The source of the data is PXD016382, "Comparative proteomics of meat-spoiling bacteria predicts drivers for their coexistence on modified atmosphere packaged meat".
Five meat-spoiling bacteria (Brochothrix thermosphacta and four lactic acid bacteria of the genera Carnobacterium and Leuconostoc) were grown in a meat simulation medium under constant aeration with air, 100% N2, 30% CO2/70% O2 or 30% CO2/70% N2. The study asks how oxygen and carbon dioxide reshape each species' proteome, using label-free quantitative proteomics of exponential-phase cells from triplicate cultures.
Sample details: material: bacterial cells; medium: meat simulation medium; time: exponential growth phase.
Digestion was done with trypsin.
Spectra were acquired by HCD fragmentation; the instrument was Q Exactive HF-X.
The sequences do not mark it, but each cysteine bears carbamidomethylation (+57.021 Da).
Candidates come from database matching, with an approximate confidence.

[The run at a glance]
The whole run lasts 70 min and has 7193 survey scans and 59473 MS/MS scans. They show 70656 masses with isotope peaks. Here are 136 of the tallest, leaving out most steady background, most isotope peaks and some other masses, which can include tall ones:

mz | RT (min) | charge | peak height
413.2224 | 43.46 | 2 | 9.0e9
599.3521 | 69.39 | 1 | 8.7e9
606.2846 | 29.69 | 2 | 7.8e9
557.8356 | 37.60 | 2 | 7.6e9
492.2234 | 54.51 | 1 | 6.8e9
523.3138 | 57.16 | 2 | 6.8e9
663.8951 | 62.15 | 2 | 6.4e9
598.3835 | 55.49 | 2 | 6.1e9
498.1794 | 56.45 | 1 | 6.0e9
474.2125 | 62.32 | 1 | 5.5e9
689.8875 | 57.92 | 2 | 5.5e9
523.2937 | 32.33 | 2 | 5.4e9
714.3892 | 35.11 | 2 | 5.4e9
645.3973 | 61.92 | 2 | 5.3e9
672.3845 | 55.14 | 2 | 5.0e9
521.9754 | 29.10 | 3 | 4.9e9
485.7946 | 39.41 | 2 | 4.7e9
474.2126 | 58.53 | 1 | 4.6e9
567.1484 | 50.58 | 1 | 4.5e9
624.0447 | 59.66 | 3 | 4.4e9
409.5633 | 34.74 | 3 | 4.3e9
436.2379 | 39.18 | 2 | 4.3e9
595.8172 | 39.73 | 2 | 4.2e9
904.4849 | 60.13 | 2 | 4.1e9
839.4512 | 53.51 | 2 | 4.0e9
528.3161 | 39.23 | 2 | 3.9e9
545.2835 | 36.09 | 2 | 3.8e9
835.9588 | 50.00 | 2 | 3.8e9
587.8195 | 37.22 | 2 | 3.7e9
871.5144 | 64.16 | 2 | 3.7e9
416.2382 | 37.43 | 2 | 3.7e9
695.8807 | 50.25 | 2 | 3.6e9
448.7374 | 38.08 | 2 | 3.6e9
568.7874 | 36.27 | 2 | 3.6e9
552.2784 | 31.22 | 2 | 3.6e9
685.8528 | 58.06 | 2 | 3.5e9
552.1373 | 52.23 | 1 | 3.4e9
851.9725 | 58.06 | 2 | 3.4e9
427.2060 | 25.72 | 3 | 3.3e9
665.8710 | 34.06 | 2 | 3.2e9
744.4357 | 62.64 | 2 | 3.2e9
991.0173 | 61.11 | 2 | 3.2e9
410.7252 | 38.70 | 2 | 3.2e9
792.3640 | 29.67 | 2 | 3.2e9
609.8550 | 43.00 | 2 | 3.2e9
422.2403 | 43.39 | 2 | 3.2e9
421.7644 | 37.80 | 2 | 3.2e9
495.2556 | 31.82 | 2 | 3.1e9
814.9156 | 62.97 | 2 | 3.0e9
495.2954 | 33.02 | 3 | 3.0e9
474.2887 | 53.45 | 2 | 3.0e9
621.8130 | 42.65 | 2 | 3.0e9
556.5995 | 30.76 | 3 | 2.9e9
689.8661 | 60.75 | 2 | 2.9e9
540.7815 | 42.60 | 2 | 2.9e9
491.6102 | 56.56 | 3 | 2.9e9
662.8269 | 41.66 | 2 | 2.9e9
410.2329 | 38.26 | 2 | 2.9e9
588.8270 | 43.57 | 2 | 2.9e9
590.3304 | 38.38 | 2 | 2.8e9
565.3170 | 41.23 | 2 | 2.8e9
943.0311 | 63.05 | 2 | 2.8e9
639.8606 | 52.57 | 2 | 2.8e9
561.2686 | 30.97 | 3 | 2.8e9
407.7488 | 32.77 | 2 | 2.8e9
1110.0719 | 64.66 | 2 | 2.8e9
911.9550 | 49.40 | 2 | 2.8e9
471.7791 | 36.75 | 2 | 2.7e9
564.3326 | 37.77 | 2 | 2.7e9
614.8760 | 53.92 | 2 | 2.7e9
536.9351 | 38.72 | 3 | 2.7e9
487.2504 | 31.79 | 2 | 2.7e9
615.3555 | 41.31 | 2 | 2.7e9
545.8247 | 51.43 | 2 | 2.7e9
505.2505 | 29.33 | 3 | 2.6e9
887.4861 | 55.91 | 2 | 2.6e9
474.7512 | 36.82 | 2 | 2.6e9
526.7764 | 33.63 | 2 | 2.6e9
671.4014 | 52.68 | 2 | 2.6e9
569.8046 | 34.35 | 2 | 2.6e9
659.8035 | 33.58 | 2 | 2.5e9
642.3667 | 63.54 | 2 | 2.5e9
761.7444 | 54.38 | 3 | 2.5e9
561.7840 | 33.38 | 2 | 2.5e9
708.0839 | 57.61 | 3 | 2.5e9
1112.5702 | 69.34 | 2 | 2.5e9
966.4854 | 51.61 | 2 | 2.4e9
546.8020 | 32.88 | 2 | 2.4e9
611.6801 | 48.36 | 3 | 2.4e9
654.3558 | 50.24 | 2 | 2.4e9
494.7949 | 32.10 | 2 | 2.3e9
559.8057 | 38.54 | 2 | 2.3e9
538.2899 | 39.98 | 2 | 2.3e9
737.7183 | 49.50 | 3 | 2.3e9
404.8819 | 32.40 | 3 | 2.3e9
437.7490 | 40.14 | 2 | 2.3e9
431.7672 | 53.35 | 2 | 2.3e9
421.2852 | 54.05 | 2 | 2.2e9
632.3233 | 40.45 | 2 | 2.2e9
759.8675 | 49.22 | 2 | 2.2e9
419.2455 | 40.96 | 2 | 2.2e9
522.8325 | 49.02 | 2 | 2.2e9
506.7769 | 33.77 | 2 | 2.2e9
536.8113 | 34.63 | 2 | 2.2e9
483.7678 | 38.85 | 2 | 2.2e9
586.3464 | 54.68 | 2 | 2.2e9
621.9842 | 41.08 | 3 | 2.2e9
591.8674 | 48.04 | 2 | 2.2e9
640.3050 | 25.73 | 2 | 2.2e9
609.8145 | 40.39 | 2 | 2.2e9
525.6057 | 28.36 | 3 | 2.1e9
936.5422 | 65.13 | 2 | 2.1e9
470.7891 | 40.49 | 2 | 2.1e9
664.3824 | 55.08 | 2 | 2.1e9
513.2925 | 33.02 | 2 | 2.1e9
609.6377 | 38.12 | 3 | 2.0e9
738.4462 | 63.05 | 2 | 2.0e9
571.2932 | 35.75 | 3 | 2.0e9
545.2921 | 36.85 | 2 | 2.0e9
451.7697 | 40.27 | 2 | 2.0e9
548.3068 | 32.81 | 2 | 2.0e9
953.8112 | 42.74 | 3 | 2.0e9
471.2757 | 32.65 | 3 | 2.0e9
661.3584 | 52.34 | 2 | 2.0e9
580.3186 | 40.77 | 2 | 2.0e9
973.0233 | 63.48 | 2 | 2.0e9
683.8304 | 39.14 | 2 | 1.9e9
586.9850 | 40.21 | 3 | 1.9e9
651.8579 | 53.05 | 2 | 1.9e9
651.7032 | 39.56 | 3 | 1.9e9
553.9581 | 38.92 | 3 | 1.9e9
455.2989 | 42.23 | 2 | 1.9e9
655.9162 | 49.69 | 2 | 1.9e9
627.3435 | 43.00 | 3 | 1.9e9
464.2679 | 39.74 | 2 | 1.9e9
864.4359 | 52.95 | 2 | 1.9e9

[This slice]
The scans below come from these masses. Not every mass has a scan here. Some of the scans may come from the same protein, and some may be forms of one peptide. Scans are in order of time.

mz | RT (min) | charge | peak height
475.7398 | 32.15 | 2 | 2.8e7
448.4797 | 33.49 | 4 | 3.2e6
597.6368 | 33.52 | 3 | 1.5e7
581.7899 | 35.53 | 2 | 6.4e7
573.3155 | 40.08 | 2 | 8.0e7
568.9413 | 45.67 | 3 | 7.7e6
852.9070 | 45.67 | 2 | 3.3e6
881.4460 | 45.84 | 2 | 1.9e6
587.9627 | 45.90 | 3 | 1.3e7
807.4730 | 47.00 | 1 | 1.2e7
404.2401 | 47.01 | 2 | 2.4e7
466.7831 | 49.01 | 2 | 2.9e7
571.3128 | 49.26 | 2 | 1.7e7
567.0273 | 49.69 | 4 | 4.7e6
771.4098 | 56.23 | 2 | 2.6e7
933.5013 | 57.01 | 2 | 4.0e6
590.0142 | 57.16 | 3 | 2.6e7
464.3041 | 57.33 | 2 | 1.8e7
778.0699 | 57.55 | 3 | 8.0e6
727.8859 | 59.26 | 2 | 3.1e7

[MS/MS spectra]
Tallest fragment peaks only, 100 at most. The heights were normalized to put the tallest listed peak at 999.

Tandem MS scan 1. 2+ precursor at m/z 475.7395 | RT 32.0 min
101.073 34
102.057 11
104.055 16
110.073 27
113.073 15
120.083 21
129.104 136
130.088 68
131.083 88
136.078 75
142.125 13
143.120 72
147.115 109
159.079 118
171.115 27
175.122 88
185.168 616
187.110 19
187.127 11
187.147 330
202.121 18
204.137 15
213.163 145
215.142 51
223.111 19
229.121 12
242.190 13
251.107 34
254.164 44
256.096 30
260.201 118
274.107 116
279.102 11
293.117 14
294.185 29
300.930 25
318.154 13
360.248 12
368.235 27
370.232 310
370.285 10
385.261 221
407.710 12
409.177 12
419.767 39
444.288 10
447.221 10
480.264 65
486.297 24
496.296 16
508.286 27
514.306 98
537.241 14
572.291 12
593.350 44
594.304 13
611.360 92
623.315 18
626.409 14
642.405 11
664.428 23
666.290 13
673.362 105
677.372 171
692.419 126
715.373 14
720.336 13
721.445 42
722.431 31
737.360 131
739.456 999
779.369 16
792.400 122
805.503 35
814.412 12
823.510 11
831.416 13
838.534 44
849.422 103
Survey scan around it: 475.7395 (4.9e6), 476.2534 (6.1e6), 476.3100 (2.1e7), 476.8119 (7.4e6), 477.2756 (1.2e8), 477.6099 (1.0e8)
Likeliest peptide: TGDYEPIR
Est. probability: 99%
Competing matches: none
Fragment ions: 175.122 -> y1, 385.261 -> y3, 514.306 -> y4, 677.372 -> y5, 792.400 -> y6, 849.422 -> y7, 159.079 -> b2, 274.107 -> b3, 368.235 -> y3-NH3, 496.296 -> y4-H2O, 831.416 -> y7-H2O, 256.096 -> b3-H2O, 131.083 -> a2, 102.057 -> imm(E), 136.078 -> imm(Y)

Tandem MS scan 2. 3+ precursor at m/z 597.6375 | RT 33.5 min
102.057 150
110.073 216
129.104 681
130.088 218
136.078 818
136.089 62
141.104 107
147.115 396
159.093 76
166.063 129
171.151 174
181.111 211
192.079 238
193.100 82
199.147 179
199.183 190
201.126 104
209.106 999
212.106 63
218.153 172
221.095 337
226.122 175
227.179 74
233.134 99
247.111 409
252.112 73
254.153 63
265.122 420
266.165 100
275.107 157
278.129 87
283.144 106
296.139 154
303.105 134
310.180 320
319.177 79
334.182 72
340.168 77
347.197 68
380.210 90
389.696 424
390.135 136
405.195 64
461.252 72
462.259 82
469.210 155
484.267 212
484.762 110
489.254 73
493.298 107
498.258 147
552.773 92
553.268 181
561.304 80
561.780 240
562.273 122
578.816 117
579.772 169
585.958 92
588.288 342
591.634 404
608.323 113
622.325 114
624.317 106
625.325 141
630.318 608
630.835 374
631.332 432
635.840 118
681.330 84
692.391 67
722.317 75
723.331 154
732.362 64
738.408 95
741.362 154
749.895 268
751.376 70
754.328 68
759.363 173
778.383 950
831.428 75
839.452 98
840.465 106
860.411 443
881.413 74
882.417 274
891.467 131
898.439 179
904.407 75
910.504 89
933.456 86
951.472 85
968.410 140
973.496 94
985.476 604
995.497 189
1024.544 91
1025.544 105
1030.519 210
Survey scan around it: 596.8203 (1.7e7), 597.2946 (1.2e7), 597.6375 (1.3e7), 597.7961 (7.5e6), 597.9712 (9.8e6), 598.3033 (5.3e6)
Likeliest peptide: EYDLNHKIPQNEYK
Est. probability: 99%
Competing matches: none
Fragment ions: 147.115 -> y1, 310.180 -> y2, 553.268 -> y4, 681.330 -> y5, 778.383 -> y6, 389.696 -> y6++, 891.467 -> y7, 578.816 -> y9++, 635.840 -> y10++, 749.895 -> y12++, 831.428 -> y13++, 741.362 -> b12++, 129.104 -> y1-H2O, 130.088 -> y1-NH3, 275.107 -> b2-H2O, 390.135 -> b3-H2O, 754.328 -> b6-H2O, 882.417 -> b7-H2O, 498.258 -> b8-H2O++, 732.362 -> b12-H2O++, 102.057 -> a1, 265.122 -> a2, 591.634 -> p-H2O+++, 340.168 -> int PQN, 380.210 -> int NHK, 469.210 -> int PQNE, 493.298 -> int LNHK, 110.073 -> imm(H), 136.078 -> imm(Y)
Likely interfering peptide: YGLTEPQEEK (2+), giving 221.095 -> b2, 334.182 -> b3, 630.318 -> y5, 759.363 -> y6, 860.411 -> y7, 973.496 -> y8, 1030.519 -> y9

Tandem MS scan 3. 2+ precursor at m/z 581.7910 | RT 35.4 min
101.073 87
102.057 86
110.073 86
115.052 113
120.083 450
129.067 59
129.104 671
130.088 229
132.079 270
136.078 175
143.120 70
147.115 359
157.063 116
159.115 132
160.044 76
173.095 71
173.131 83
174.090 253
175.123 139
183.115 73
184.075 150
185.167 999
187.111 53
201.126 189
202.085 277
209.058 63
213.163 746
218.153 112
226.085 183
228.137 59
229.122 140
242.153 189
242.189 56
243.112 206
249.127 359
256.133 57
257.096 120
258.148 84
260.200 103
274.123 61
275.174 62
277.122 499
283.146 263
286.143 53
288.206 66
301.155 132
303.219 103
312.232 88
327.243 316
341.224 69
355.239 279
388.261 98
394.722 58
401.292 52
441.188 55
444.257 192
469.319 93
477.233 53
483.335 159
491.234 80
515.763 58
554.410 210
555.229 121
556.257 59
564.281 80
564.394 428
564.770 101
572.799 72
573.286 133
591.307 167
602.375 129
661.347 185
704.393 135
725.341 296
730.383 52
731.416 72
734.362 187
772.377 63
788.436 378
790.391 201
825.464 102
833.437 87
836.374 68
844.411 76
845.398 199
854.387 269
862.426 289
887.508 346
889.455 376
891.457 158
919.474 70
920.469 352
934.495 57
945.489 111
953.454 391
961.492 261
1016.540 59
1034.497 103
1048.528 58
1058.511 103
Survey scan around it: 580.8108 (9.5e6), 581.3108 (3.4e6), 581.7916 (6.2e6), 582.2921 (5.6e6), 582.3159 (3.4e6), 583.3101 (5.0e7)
Likeliest peptide: NQSELSDELK
Est. probability: 90%
Competing matches: none
Fragment ions: 147.115 -> y1, 260.200 -> y2, 591.307 -> y5, 704.393 -> y6, 833.437 -> y7, 920.469 -> y8, 1048.528 -> y9, 243.112 -> b2, 129.104 -> y1-H2O, 130.088 -> y1-NH3, 242.189 -> y2-H2O, 515.763 -> y9-H2O++, 226.085 -> b2-NH3, 101.073 -> imm(Q), 102.057 -> imm(E)

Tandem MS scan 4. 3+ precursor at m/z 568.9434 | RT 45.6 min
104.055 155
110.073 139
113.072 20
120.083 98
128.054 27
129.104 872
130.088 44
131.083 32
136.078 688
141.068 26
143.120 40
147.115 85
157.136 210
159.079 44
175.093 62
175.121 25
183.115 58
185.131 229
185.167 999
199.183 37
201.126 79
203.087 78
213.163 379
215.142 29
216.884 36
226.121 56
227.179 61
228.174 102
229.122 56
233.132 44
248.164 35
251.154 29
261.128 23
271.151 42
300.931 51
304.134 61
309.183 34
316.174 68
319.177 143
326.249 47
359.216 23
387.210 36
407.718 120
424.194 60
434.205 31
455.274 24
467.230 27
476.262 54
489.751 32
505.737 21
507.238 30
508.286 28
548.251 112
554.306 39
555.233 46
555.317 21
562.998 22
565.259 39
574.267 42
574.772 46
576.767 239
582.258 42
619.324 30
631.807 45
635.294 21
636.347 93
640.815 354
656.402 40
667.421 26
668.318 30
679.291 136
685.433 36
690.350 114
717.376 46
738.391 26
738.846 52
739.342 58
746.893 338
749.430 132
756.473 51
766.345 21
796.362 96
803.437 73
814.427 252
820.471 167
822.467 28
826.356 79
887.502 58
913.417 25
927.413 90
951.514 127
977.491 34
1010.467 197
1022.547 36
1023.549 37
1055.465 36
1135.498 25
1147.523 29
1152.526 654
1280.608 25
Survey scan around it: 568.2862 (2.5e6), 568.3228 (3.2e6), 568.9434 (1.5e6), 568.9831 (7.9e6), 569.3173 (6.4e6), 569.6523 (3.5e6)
Likeliest peptide: LDDTIHPFMQSMNR
Est. probability: 90%
Competing matches: none
Fragment ions: 175.121 -> y1, 507.238 -> y4, 635.294 -> y5, 766.345 -> y6, 913.417 -> y7, 1010.467 -> y8, 505.737 -> y8++, 1147.523 -> y9, 574.267 -> y9++, 738.846 -> y12++, 796.362 -> y13++, 229.122 -> b2, 565.259 -> y9-H2O++, 201.126 -> a2, 104.055 -> imm(M), 110.073 -> imm(H), 120.083 -> imm(F), 574.772 -> y9++ iso1, 739.342 -> y12++ iso1
Likely interfering peptide: VILVKPQTFMNDSGR (3+), giving 213.163 -> b2, 319.177 -> y3, 326.249 -> b3, 434.205 -> y4, 548.251 -> y5, 679.291 -> y6, 826.356 -> y7, 927.413 -> y8, 1055.465 -> y9, 1152.526 -> y10

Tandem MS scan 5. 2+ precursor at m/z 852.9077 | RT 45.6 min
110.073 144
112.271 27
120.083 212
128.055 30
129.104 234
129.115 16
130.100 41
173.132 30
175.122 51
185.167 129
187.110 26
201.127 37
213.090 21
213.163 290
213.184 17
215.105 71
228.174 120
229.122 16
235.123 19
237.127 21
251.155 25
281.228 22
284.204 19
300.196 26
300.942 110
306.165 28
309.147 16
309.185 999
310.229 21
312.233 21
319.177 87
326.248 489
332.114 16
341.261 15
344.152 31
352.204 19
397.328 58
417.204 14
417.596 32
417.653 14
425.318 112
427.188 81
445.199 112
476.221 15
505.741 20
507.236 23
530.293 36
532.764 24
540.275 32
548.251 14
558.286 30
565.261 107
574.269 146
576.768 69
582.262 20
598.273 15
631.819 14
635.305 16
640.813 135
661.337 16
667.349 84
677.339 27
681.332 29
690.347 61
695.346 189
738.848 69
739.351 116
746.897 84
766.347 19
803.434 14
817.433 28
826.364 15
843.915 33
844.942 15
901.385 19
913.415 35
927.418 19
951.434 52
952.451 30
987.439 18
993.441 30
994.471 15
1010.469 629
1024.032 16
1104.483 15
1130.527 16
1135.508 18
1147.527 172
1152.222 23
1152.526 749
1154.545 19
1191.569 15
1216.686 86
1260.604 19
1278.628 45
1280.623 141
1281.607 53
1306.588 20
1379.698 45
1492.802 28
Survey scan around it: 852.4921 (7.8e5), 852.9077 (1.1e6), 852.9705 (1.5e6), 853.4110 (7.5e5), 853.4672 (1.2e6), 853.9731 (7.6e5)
The same neutral mass as scan 4, in a different charge state and at about the same time. Shared peaks include that scan's y5, y6, y7, y8, y8++, y9, y9++ and y12++.
Likeliest peptide: LDDTIHPFMQSMNR
Est. probability: 99%
Competing matches: none
Fragment ions: 175.122 -> y1, 507.236 -> y4, 635.305 -> y5, 766.347 -> y6, 913.415 -> y7, 1010.469 -> y8, 505.741 -> y8++, 1147.527 -> y9, 574.269 -> y9++, 1260.604 -> y10, 681.332 -> y11++, 738.848 -> y12++, 229.122 -> b2, 344.152 -> b3, 445.199 -> b4, 558.286 -> b5, 695.346 -> b6, 993.441 -> y8-NH3, 565.261 -> y9-H2O++, 427.188 -> b4-H2O, 540.275 -> b5-H2O, 677.339 -> b6-H2O, 201.127 -> a2, 417.204 -> a4, 530.293 -> a5, 667.349 -> a6, 843.915 -> p-H2O++, 332.114 -> int DDT, 352.204 -> int TIH, 110.073 -> imm(H), 120.083 -> imm(F), 129.115 -> imm(R), 739.351 -> y12++ iso1

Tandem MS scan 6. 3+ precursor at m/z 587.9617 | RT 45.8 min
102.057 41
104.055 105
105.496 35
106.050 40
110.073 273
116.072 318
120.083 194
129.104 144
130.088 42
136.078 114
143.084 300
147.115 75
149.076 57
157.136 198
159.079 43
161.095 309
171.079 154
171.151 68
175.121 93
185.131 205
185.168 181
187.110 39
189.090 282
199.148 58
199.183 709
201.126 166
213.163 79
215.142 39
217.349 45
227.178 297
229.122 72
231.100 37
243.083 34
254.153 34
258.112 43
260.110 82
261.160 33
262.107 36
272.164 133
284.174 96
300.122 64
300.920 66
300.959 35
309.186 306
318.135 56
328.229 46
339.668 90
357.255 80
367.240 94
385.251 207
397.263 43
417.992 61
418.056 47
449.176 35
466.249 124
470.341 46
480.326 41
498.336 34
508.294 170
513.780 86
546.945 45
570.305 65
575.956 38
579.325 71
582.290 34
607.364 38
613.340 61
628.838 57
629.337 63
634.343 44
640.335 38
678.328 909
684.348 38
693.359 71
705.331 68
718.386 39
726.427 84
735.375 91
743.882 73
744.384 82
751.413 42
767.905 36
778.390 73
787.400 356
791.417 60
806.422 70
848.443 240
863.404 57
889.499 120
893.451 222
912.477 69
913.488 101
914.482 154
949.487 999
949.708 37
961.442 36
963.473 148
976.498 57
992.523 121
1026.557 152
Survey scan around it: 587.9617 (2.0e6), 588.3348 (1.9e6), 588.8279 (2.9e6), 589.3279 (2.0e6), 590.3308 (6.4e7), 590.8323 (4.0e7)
Likeliest peptide: STSTEMVHYLSELHK
Est. probability: 99%
Competing matches: none
Fragment ions: 147.115 -> y1, 284.174 -> y2, 397.263 -> y3, 613.340 -> y5, 726.427 -> y6, 889.499 -> y7, 1026.557 -> y8, 513.780 -> y8++, 628.838 -> y10++, 693.359 -> y11++, 743.882 -> y12++, 787.400 -> y13++, 189.090 -> b2, 129.104 -> y1-H2O, 130.088 -> y1-NH3, 508.294 -> y4-H2O, 684.348 -> y11-H2O++, 735.375 -> y12-NH3++, 778.390 -> y13-H2O++, 171.079 -> b2-H2O, 258.112 -> b3-H2O, 161.095 -> a2, 582.290 -> p-NH3+++, 300.122 -> int STE-H2O, 318.135 -> int STE, 449.176 -> int STEM, 102.057 -> imm(E), 104.055 -> imm(M), 110.073 -> imm(H), 136.078 -> imm(Y), 629.337 -> y10++ iso1, 744.384 -> y12++ iso1

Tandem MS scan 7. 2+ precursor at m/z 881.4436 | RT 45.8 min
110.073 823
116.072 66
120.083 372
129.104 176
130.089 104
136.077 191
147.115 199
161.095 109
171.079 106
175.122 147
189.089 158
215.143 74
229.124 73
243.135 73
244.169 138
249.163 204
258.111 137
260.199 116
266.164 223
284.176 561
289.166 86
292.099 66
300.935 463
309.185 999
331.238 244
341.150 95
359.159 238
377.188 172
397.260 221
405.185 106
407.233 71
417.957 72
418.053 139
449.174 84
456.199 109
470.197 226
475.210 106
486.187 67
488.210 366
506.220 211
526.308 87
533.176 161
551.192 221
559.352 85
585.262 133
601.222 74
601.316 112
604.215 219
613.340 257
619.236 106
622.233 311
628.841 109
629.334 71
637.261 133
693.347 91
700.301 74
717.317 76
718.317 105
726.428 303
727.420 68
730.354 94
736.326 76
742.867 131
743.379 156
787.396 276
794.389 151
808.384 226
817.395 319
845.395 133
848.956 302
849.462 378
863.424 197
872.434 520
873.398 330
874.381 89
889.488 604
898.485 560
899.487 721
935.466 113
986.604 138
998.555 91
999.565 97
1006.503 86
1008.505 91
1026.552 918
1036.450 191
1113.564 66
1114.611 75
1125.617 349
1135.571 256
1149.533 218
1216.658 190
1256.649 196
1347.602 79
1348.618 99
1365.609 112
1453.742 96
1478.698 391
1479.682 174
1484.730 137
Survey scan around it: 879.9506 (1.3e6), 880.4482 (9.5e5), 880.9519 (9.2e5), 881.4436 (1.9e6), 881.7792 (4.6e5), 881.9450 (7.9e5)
The same neutral mass as scan 6, in a different charge state and at about the same time. Shared peaks include that scan's y3, y5, y6, y7, y8, y10++, y11++ and y13++.
Likeliest peptide: STSTEMVHYLSELHK
Est. probability: 99%
Competing matches: none
Fragment ions: 147.115 -> y1, 284.176 -> y2, 397.260 -> y3, 526.308 -> y4, 613.340 -> y5, 726.428 -> y6, 889.488 -> y7, 1026.552 -> y8, 1125.617 -> y9, 1256.649 -> y10, 628.841 -> y10++, 693.347 -> y11++, 787.396 -> y13++, 189.089 -> b2, 506.220 -> b5, 637.261 -> b6, 736.326 -> b7, 873.398 -> b8, 1036.450 -> b9, 1149.533 -> b10, 1365.609 -> b12, 1478.698 -> b13, 808.384 -> b14++, 129.104 -> y1-H2O, 130.089 -> y1-NH3, 266.164 -> y2-H2O, 171.079 -> b2-H2O, 258.111 -> b3-H2O, 359.159 -> b4-H2O, 488.210 -> b5-H2O, 619.236 -> b6-H2O, 718.317 -> b7-H2O, 1347.602 -> b12-H2O, 161.095 -> a2, 845.395 -> a8, 872.434 -> p-H2O++, 449.174 -> int STEM, 110.073 -> imm(H), 136.077 -> imm(Y)

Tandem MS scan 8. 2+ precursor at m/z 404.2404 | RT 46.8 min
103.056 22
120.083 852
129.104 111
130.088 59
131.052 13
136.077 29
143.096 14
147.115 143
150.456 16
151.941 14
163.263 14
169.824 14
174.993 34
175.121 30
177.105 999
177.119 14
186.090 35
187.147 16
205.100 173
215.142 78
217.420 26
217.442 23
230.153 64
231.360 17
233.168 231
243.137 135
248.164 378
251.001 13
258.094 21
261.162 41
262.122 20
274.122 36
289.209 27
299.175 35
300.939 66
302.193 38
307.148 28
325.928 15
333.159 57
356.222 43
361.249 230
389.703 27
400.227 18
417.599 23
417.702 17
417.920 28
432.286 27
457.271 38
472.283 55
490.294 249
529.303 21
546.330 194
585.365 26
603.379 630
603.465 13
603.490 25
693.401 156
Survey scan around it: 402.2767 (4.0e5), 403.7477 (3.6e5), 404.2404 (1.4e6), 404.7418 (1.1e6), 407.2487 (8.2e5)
Likeliest peptide: GFLELTK
Est. probability: 85%
Competing matches: none
Fragment ions: 147.115 -> y1, 248.164 -> y2, 361.249 -> y3, 490.294 -> y4, 603.379 -> y5, 302.193 -> y5++, 205.100 -> b2, 129.104 -> y1-H2O, 130.088 -> y1-NH3, 230.153 -> y2-H2O, 472.283 -> y4-H2O, 585.365 -> y5-H2O, 177.105 -> a2, 187.147 -> int LT-CO, 215.142 -> int LT, 233.168 -> int FL-CO, 243.137 -> int LE, 261.162 -> int FL, 356.222 -> int LEL, 457.271 -> int LELT, 120.083 -> imm(F)

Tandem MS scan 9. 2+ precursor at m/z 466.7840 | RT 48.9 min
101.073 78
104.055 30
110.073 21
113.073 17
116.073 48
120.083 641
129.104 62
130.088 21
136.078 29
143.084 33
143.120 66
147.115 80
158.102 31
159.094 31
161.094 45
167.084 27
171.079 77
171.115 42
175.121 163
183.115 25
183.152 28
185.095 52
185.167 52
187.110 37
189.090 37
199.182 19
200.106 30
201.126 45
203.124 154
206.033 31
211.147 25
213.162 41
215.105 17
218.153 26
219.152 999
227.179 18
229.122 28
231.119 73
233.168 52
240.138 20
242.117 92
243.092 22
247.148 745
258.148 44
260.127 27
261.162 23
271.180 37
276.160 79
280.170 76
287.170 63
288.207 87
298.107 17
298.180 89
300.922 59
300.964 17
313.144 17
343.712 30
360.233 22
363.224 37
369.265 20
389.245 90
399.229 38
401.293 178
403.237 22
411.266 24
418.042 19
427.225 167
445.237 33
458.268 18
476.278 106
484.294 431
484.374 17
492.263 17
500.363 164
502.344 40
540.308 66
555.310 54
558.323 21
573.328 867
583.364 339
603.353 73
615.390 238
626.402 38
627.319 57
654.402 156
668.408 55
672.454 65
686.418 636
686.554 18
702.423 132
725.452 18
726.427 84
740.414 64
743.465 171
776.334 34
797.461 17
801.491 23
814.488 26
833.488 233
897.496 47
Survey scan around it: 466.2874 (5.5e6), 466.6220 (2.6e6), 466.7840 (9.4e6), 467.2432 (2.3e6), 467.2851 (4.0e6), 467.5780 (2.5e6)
Likeliest peptide: VFLPSLEK
Est. probability: 99%
Competing matches: none
Fragment ions: 147.115 -> y1, 276.160 -> y2, 389.245 -> y3, 476.278 -> y4, 573.328 -> y5, 287.170 -> y5++, 686.418 -> y6, 343.712 -> y6++, 833.488 -> y7, 247.148 -> b2, 360.233 -> b3, 129.104 -> y1-H2O, 130.088 -> y1-NH3, 258.148 -> y2-H2O, 668.408 -> y6-H2O, 219.152 -> a2, 458.268 -> p-NH3++, 167.084 -> int PS-H2O, 183.115 -> int SL-H2O, 183.152 -> int LP-CO, 185.095 -> int PS, 201.126 -> int SL, 211.147 -> int LP, 233.168 -> int FL-CO, 261.162 -> int FL, 280.170 -> int LPS-H2O, 298.180 -> int LPS, 411.266 -> int LPSL, 427.225 -> int PSLE, 120.083 -> imm(F)

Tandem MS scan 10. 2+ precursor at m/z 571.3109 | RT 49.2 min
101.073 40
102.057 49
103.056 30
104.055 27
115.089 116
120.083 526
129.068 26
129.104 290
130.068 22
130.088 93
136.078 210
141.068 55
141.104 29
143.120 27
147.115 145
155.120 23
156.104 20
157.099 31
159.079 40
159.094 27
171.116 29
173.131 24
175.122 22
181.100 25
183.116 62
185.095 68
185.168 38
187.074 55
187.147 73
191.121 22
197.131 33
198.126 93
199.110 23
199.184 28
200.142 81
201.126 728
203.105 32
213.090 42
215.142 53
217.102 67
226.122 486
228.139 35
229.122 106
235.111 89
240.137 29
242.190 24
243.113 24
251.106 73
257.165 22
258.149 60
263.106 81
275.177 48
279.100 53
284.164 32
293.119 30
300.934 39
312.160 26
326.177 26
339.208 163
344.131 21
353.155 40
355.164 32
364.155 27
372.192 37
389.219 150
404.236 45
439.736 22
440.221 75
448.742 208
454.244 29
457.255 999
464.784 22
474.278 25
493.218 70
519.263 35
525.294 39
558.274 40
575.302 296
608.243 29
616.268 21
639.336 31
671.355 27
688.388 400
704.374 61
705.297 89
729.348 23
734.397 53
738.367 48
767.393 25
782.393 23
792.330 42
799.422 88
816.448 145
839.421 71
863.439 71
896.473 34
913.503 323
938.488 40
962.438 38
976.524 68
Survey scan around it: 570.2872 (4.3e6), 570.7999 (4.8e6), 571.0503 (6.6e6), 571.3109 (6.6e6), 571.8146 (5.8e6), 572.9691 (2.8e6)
Likeliest peptide: DLPQIWNQK
Est. probability: 99%
Competing matches: none
Fragment ions: 147.115 -> y1, 275.177 -> y2, 389.219 -> y3, 575.302 -> y4, 688.388 -> y5, 816.448 -> y6, 913.503 -> y7, 457.255 -> y7++, 229.122 -> b2, 326.177 -> b3, 129.104 -> y1-H2O, 130.088 -> y1-NH3, 257.165 -> y2-H2O, 258.149 -> y2-NH3, 372.192 -> y3-NH3, 558.274 -> y4-NH3, 671.355 -> y5-NH3, 799.422 -> y6-NH3, 896.473 -> y7-NH3, 448.742 -> y7-NH3++, 201.126 -> a2, 198.126 -> int PQ-CO, 226.122 -> int PQ, 243.113 -> int NQ, 339.208 -> int LPQ, 525.294 -> int PQIW, 639.336 -> int PQIWN, 767.393 -> int PQIWNQ, 101.073 -> imm(Q), 159.094 -> imm(W)

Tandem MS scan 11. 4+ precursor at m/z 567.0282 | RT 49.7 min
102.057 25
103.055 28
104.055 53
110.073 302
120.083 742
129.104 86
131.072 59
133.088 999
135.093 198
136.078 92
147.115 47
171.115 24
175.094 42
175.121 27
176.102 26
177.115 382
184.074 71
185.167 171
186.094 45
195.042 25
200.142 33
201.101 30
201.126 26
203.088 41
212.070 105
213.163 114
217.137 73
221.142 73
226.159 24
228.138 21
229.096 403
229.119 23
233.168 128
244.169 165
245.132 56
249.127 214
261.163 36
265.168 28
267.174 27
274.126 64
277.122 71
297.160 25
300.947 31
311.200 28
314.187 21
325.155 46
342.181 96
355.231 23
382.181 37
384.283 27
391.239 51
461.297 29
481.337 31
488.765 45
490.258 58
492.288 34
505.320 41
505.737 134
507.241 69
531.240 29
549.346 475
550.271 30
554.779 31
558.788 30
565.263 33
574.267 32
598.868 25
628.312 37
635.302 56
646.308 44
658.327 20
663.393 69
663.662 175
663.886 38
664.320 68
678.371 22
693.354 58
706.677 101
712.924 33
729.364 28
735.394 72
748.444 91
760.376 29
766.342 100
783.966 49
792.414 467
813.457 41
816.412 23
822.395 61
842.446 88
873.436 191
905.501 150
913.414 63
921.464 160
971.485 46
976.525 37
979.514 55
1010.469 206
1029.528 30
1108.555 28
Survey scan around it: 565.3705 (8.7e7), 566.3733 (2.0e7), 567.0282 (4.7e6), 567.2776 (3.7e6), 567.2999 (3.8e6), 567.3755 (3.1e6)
Compared with scan 4, this peptide measures about 560.28 Da heavier. Shared peaks include that scan's y1, y4, y5, y6, y7, y8, y8++ and y9++.
Likeliest peptide: FEAGRLDDTIHPFMQSMNR
Est. probability: 99%
Competing matches: none
Fragment ions: 175.121 -> y1, 507.241 -> y4, 635.302 -> y5, 766.342 -> y6, 913.414 -> y7, 1010.469 -> y8, 505.737 -> y8++, 574.267 -> y9++, 531.240 -> y13+++, 663.662 -> y17+++, 706.677 -> y18+++, 277.122 -> b2, 628.312 -> b11++, 565.263 -> y9-H2O++, 249.127 -> a2, 102.057 -> imm(E), 104.055 -> imm(M), 110.073 -> imm(H), 120.083 -> imm(F)
Likely interfering peptide: NNIGGWTFPK (2+), giving 147.115 -> y1, 229.096 -> b2, 244.169 -> y2, 342.181 -> b3, 391.239 -> y3, 492.288 -> y4, 678.371 -> y5, 735.394 -> y6, 792.414 -> y7, 905.501 -> y8

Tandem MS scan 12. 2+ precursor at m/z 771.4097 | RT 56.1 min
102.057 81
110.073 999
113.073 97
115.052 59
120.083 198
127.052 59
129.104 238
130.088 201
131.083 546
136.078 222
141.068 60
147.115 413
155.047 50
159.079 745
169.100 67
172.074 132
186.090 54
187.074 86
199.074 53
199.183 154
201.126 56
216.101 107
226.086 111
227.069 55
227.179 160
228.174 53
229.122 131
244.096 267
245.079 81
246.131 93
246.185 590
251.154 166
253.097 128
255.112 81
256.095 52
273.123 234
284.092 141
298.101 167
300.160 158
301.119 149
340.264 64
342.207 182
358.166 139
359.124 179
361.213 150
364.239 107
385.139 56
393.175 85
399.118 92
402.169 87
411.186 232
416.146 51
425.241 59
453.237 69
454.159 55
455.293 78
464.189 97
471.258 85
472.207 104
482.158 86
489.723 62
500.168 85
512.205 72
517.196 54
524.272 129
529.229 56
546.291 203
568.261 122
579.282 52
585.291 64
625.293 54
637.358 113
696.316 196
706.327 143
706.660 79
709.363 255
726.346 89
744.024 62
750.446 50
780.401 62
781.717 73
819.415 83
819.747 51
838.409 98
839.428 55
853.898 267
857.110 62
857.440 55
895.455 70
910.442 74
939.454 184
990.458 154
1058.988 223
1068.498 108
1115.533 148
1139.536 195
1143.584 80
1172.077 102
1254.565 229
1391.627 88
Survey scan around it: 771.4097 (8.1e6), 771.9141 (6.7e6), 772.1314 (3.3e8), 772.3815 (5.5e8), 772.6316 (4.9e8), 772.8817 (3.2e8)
Likeliest peptide: GELVSYLASQAFEK
Est. probability: 90%
Competing matches: none
Fragment ions: 147.115 -> y1, 709.363 -> y6, 780.401 -> y7, 1143.584 -> y10, 187.074 -> b2, 300.160 -> b3, 129.104 -> y1-H2O, 130.088 -> y1-NH3, 159.079 -> a2, 102.057 -> imm(E), 120.083 -> imm(F), 136.078 -> imm(Y)
Likely interfering peptide: TGNEDLIILHCLPAFHDAETEYGQDVK (4+), giving 246.185 -> y2, 273.123 -> b3, 361.213 -> y3, 402.169 -> b4, 517.196 -> b5, 838.409 -> y7, 939.454 -> y8, 1068.498 -> y9, 1139.536 -> y10, 1254.565 -> y11, 1391.627 -> y12

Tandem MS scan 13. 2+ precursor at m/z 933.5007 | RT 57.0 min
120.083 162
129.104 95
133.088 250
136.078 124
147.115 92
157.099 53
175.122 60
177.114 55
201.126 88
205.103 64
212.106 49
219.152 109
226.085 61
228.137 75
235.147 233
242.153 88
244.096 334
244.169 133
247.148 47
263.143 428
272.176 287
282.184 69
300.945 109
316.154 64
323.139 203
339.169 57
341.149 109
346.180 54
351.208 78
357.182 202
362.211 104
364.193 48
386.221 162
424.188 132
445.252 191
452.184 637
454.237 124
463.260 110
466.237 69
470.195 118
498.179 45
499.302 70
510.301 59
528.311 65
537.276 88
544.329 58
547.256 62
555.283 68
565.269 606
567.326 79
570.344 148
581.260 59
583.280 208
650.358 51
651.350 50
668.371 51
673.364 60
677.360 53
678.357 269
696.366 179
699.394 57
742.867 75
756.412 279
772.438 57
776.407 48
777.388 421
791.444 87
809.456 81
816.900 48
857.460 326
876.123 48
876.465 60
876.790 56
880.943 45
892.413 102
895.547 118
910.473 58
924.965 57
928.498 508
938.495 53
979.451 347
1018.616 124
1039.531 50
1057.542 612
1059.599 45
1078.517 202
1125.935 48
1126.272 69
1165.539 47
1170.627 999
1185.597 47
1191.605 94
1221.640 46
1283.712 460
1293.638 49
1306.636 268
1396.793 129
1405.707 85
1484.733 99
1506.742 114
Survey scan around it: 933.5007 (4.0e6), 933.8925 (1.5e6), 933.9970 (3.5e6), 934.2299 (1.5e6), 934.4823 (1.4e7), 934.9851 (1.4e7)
Likeliest peptide: EPNELILEATGEALNPR
Est. probability: 98%
Competing matches: none
Fragment ions: 175.122 -> y1, 272.176 -> y2, 386.221 -> y3, 499.302 -> y4, 570.344 -> y5, 699.394 -> y6, 756.412 -> y7, 857.460 -> y8, 928.498 -> y9, 1057.542 -> y10, 1170.627 -> y11, 1283.712 -> y12, 1396.793 -> y13, 341.149 -> b3, 470.195 -> b4, 583.280 -> b5, 696.366 -> b6, 809.456 -> b7, 938.495 -> b8, 1039.531 -> y10-H2O, 323.139 -> b3-H2O, 452.184 -> b4-H2O, 565.269 -> b5-H2O, 678.357 -> b6-H2O, 791.444 -> b7-H2O, 555.283 -> a5, 668.371 -> a6, 212.106 -> int PN, 226.085 -> int NE-H2O, 228.137 -> int LN, 244.096 -> int NE, 339.169 -> int NEL-H2O, 357.182 -> int NEL, 454.237 -> int PNEL, 567.326 -> int PNELI

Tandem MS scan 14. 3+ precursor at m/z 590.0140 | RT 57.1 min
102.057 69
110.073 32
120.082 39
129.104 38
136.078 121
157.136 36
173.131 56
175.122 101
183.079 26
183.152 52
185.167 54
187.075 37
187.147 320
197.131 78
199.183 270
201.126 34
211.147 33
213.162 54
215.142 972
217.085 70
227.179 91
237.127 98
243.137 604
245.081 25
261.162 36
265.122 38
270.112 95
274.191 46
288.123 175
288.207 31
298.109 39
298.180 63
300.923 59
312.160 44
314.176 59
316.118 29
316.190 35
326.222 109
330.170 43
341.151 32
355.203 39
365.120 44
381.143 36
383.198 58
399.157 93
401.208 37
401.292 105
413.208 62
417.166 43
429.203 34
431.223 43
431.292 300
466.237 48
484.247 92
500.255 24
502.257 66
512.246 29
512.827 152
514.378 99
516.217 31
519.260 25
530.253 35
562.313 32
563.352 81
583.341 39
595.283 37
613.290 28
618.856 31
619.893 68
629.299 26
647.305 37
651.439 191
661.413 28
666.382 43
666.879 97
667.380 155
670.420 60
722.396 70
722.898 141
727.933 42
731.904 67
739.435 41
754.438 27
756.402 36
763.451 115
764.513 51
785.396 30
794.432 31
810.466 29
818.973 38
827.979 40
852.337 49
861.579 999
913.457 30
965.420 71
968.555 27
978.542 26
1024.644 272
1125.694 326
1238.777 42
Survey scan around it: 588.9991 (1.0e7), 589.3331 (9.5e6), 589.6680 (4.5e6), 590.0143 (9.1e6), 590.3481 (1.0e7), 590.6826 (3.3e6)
Likeliest peptide: IEADTLTYPIHIIIR
Est. probability: 98%
Competing matches: none
Fragment ions: 175.122 -> y1, 288.207 -> y2, 401.292 -> y3, 514.378 -> y4, 651.439 -> y5, 326.222 -> y5++, 861.579 -> y7, 431.292 -> y7++, 1024.644 -> y8, 512.827 -> y8++, 1125.694 -> y9, 563.352 -> y9++, 1238.777 -> y10, 619.893 -> y10++, 670.420 -> y11++, 727.933 -> y12++, 763.451 -> y13++, 827.979 -> y14++, 243.137 -> b2, 314.176 -> b3, 429.203 -> b4, 530.253 -> b5, 661.413 -> y11-H2O++, 754.438 -> y13-H2O++, 818.973 -> y14-H2O++, 512.246 -> b5-H2O, 731.904 -> b13-H2O++, 215.142 -> a2, 401.208 -> a4, 502.257 -> a5, 183.152 -> int PI-CO, 187.075 -> int AD, 199.183 -> int II-CO, 211.147 -> int PI, 217.085 -> int DT, 227.179 -> int II, 237.127 -> int TY-CO, 265.122 -> int TY, 270.112 -> int ADT-H2O, 288.123 -> int ADT, 298.109 -> int EAD-H2O, 298.180 -> int TLT-H2O, 312.160 -> int DTL-H2O, 316.118 -> int EAD, 316.190 -> int TLT, 330.170 -> int DTL, 417.166 -> int EADT, 431.223 -> int DTLT, 102.057 -> imm(E), 110.073 -> imm(H), 136.078 -> imm(Y)

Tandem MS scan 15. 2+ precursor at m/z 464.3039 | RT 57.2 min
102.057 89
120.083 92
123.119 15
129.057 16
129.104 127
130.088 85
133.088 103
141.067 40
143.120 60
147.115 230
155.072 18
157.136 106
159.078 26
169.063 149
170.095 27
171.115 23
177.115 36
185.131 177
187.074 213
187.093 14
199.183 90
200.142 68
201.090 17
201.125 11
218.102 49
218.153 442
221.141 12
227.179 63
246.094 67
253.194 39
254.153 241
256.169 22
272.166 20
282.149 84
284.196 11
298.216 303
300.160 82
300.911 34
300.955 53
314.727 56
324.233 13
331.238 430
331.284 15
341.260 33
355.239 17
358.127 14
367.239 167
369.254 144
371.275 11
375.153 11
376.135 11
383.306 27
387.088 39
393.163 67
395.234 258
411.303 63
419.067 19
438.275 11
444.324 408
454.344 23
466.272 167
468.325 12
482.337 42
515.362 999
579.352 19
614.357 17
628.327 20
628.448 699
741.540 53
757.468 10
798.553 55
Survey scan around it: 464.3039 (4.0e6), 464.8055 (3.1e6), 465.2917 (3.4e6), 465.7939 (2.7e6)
Likeliest peptide: EGILAILAK
Est. probability: 99%
Competing matches: none
Fragment ions: 147.115 -> y1, 218.153 -> y2, 331.238 -> y3, 444.324 -> y4, 515.362 -> y5, 628.448 -> y6, 314.727 -> y6++, 741.540 -> y7, 798.553 -> y8, 187.074 -> b2, 300.160 -> b3, 129.104 -> y1-H2O, 130.088 -> y1-NH3, 200.142 -> y2-H2O, 201.125 -> y2-NH3, 169.063 -> b2-H2O, 282.149 -> b3-H2O, 395.234 -> b4-H2O, 466.272 -> b5-H2O, 579.352 -> b6-H2O, 102.057 -> a1, 159.078 -> a2, 272.166 -> a3, 143.120 -> int GI-CO, 157.136 -> int LA-CO, 171.115 -> int GI, 185.131 -> int LA, 199.183 -> int IL-CO, 227.179 -> int IL, 298.216 -> int ILA, 355.239 -> int GILA, 369.254 -> int AILA, 411.303 -> int ILAI

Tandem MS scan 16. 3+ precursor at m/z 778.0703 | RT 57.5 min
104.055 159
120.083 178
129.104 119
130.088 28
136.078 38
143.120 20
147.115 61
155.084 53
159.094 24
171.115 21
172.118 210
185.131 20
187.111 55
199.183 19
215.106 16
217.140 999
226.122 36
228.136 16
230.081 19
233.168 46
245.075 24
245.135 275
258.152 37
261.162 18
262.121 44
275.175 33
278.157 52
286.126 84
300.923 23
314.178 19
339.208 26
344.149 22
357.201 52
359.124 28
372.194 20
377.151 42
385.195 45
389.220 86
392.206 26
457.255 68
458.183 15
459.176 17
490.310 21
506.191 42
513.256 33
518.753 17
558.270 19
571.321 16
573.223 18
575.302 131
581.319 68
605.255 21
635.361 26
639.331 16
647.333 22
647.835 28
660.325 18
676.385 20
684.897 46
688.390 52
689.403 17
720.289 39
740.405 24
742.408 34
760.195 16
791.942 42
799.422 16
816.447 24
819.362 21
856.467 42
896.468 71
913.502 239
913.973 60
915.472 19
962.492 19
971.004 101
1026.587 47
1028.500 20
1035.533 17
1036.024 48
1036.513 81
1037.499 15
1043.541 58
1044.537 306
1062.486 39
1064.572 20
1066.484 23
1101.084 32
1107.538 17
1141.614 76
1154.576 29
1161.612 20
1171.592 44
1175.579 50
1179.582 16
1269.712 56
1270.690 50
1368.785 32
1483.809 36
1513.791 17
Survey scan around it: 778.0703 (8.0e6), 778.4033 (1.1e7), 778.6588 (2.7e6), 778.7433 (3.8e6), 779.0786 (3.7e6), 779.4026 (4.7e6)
Compared with scan 10, the neutral mass is about 1190.58 Da heavier. Recurring here: that scan's y1, y2, y3, y4, y5, y6, y7 and y7++.
Likeliest peptide: MIFNDEVDVKDLPQIWNQK
Est. probability: 99%
Competing matches: none
Fragment ions: 147.115 -> y1, 275.175 -> y2, 389.220 -> y3, 575.302 -> y4, 688.390 -> y5, 816.447 -> y6, 913.502 -> y7, 457.255 -> y7++, 1026.587 -> y8, 1141.614 -> y9, 1269.712 -> y10, 635.361 -> y10++, 1368.785 -> y11, 684.897 -> y11++, 1483.809 -> y12, 742.408 -> y12++, 791.942 -> y13++, 856.467 -> y14++, 913.973 -> y15++, 971.004 -> y16++, 1044.537 -> y17++, 1101.084 -> y18++, 245.135 -> b2, 392.206 -> b3, 129.104 -> y1-H2O, 130.088 -> y1-NH3, 258.152 -> y2-NH3, 372.194 -> y3-NH3, 558.270 -> y4-NH3, 799.422 -> y6-NH3, 896.468 -> y7-NH3, 676.385 -> y11-NH3++, 962.492 -> y16-NH3++, 1035.533 -> y17-H2O++, 1036.024 -> y17-NH3++, 217.140 -> a2, 187.111 -> int VD-CO, 215.106 -> int VD, 226.122 -> int PQ, 230.081 -> int ND, 233.168 -> int IF-CO, 261.162 -> int IF, 262.121 -> int FN, 314.178 -> int VDV, 339.208 -> int LPQ, 344.149 -> int DEV, 359.124 -> int NDE, 377.151 -> int FND, 459.176 -> int DEVD, 639.331 -> int PQIWN, 104.055 -> imm(M), 120.083 -> imm(F), 159.094 -> imm(W)

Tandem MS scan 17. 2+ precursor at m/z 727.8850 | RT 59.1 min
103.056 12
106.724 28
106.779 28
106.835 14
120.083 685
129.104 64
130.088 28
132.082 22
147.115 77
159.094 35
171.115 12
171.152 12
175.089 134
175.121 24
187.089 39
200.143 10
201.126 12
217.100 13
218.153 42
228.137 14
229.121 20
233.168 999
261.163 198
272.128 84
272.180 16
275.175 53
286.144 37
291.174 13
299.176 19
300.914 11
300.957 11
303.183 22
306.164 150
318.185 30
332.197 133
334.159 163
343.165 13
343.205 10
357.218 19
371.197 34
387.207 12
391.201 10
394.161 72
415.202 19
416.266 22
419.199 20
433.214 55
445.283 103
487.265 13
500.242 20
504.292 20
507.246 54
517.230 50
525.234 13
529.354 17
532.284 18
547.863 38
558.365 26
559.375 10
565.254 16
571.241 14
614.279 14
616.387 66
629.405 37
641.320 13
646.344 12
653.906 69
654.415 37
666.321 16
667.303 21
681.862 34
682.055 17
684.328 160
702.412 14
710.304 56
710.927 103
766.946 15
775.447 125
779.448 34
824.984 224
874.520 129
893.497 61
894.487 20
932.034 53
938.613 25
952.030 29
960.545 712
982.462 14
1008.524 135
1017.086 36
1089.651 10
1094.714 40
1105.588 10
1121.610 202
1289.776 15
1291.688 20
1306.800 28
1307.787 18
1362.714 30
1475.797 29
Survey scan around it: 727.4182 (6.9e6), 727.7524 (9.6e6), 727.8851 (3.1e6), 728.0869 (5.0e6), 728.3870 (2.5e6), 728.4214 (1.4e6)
Likeliest peptide: FWLDNYSLLQR
Est. probability: 99%
Competing matches: none
Fragment ions: 175.121 -> y1, 303.183 -> y2, 416.266 -> y3, 529.354 -> y4, 616.387 -> y5, 779.448 -> y6, 893.497 -> y7, 1008.524 -> y8, 1121.610 -> y9, 334.159 -> b2, 306.164 -> a2, 343.165 -> int LDN, 415.202 -> int WLD, 120.083 -> imm(F), 159.094 -> imm(W)

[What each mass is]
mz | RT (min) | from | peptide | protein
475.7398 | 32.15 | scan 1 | TGDYEPIR | a variant or close relative of Metal-dependent carboxypeptidase (A0A7Z8G4R0)
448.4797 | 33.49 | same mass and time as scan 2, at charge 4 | EYDLNHKIPQNEYK | Metal-dependent carboxypeptidase (A0A7Z8G4R0)
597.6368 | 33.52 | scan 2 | EYDLNHKIPQNEYK | Metal-dependent carboxypeptidase (A0A7Z8G4R0)
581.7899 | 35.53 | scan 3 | NQSELSDELK | Metal-dependent carboxypeptidase (A0A7Z8G4R0)
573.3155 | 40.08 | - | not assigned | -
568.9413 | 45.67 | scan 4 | LDDTIHPFMQSMNR | Metal-dependent carboxypeptidase (A0A7Z8G4R0)
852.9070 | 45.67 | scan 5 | LDDTIHPFMQSMNR | Metal-dependent carboxypeptidase (A0A7Z8G4R0)
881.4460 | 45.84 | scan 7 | STSTEMVHYLSELHK | Metal-dependent carboxypeptidase (A0A7Z8G4R0)
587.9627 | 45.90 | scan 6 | STSTEMVHYLSELHK | Metal-dependent carboxypeptidase (A0A7Z8G4R0)
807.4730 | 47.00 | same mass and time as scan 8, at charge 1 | GFLELTK | Metal-dependent carboxypeptidase (A0A7Z8G4R0)
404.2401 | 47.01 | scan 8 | GFLELTK | Metal-dependent carboxypeptidase (A0A7Z8G4R0)
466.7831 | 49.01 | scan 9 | VFLPSLEK | Metal-dependent carboxypeptidase (A0A7Z8G4R0)
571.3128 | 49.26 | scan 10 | DLPQIWNQK | Metal-dependent carboxypeptidase (A0A7Z8G4R0)
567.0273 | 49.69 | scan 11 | FEAGRLDDTIHPFMQSMNR | Metal-dependent carboxypeptidase (A0A7Z8G4R0)
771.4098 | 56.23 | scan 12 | GELVSYLASQAFEK | Metal-dependent carboxypeptidase (A0A7Z8G4R0)
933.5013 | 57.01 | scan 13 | EPNELILEATGEALNPR | Metal-dependent carboxypeptidase (A0A7Z8G4R0)
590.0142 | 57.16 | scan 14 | IEADTLTYPIHIIIR | Metal-dependent carboxypeptidase (A0A7Z8G4R0)
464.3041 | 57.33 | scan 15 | EGILAILAK | Metal-dependent carboxypeptidase (A0A7Z8G4R0)
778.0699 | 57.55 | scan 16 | MIFNDEVDVKDLPQIWNQK | Metal-dependent carboxypeptidase (A0A7Z8G4R0)
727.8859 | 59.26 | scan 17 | FWLDNYSLLQR | Metal-dependent carboxypeptidase (A0A7Z8G4R0)

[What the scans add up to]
- Scans 1, 2, 3, 4, 5, 6, 7, 8, 9, 10, 11, 12, 13, 14, 15, 16 and 17: 15 peptides of Metal-dependent carboxypeptidase (CKN69_10345, A0A7Z8G4R0) or of its close relatives.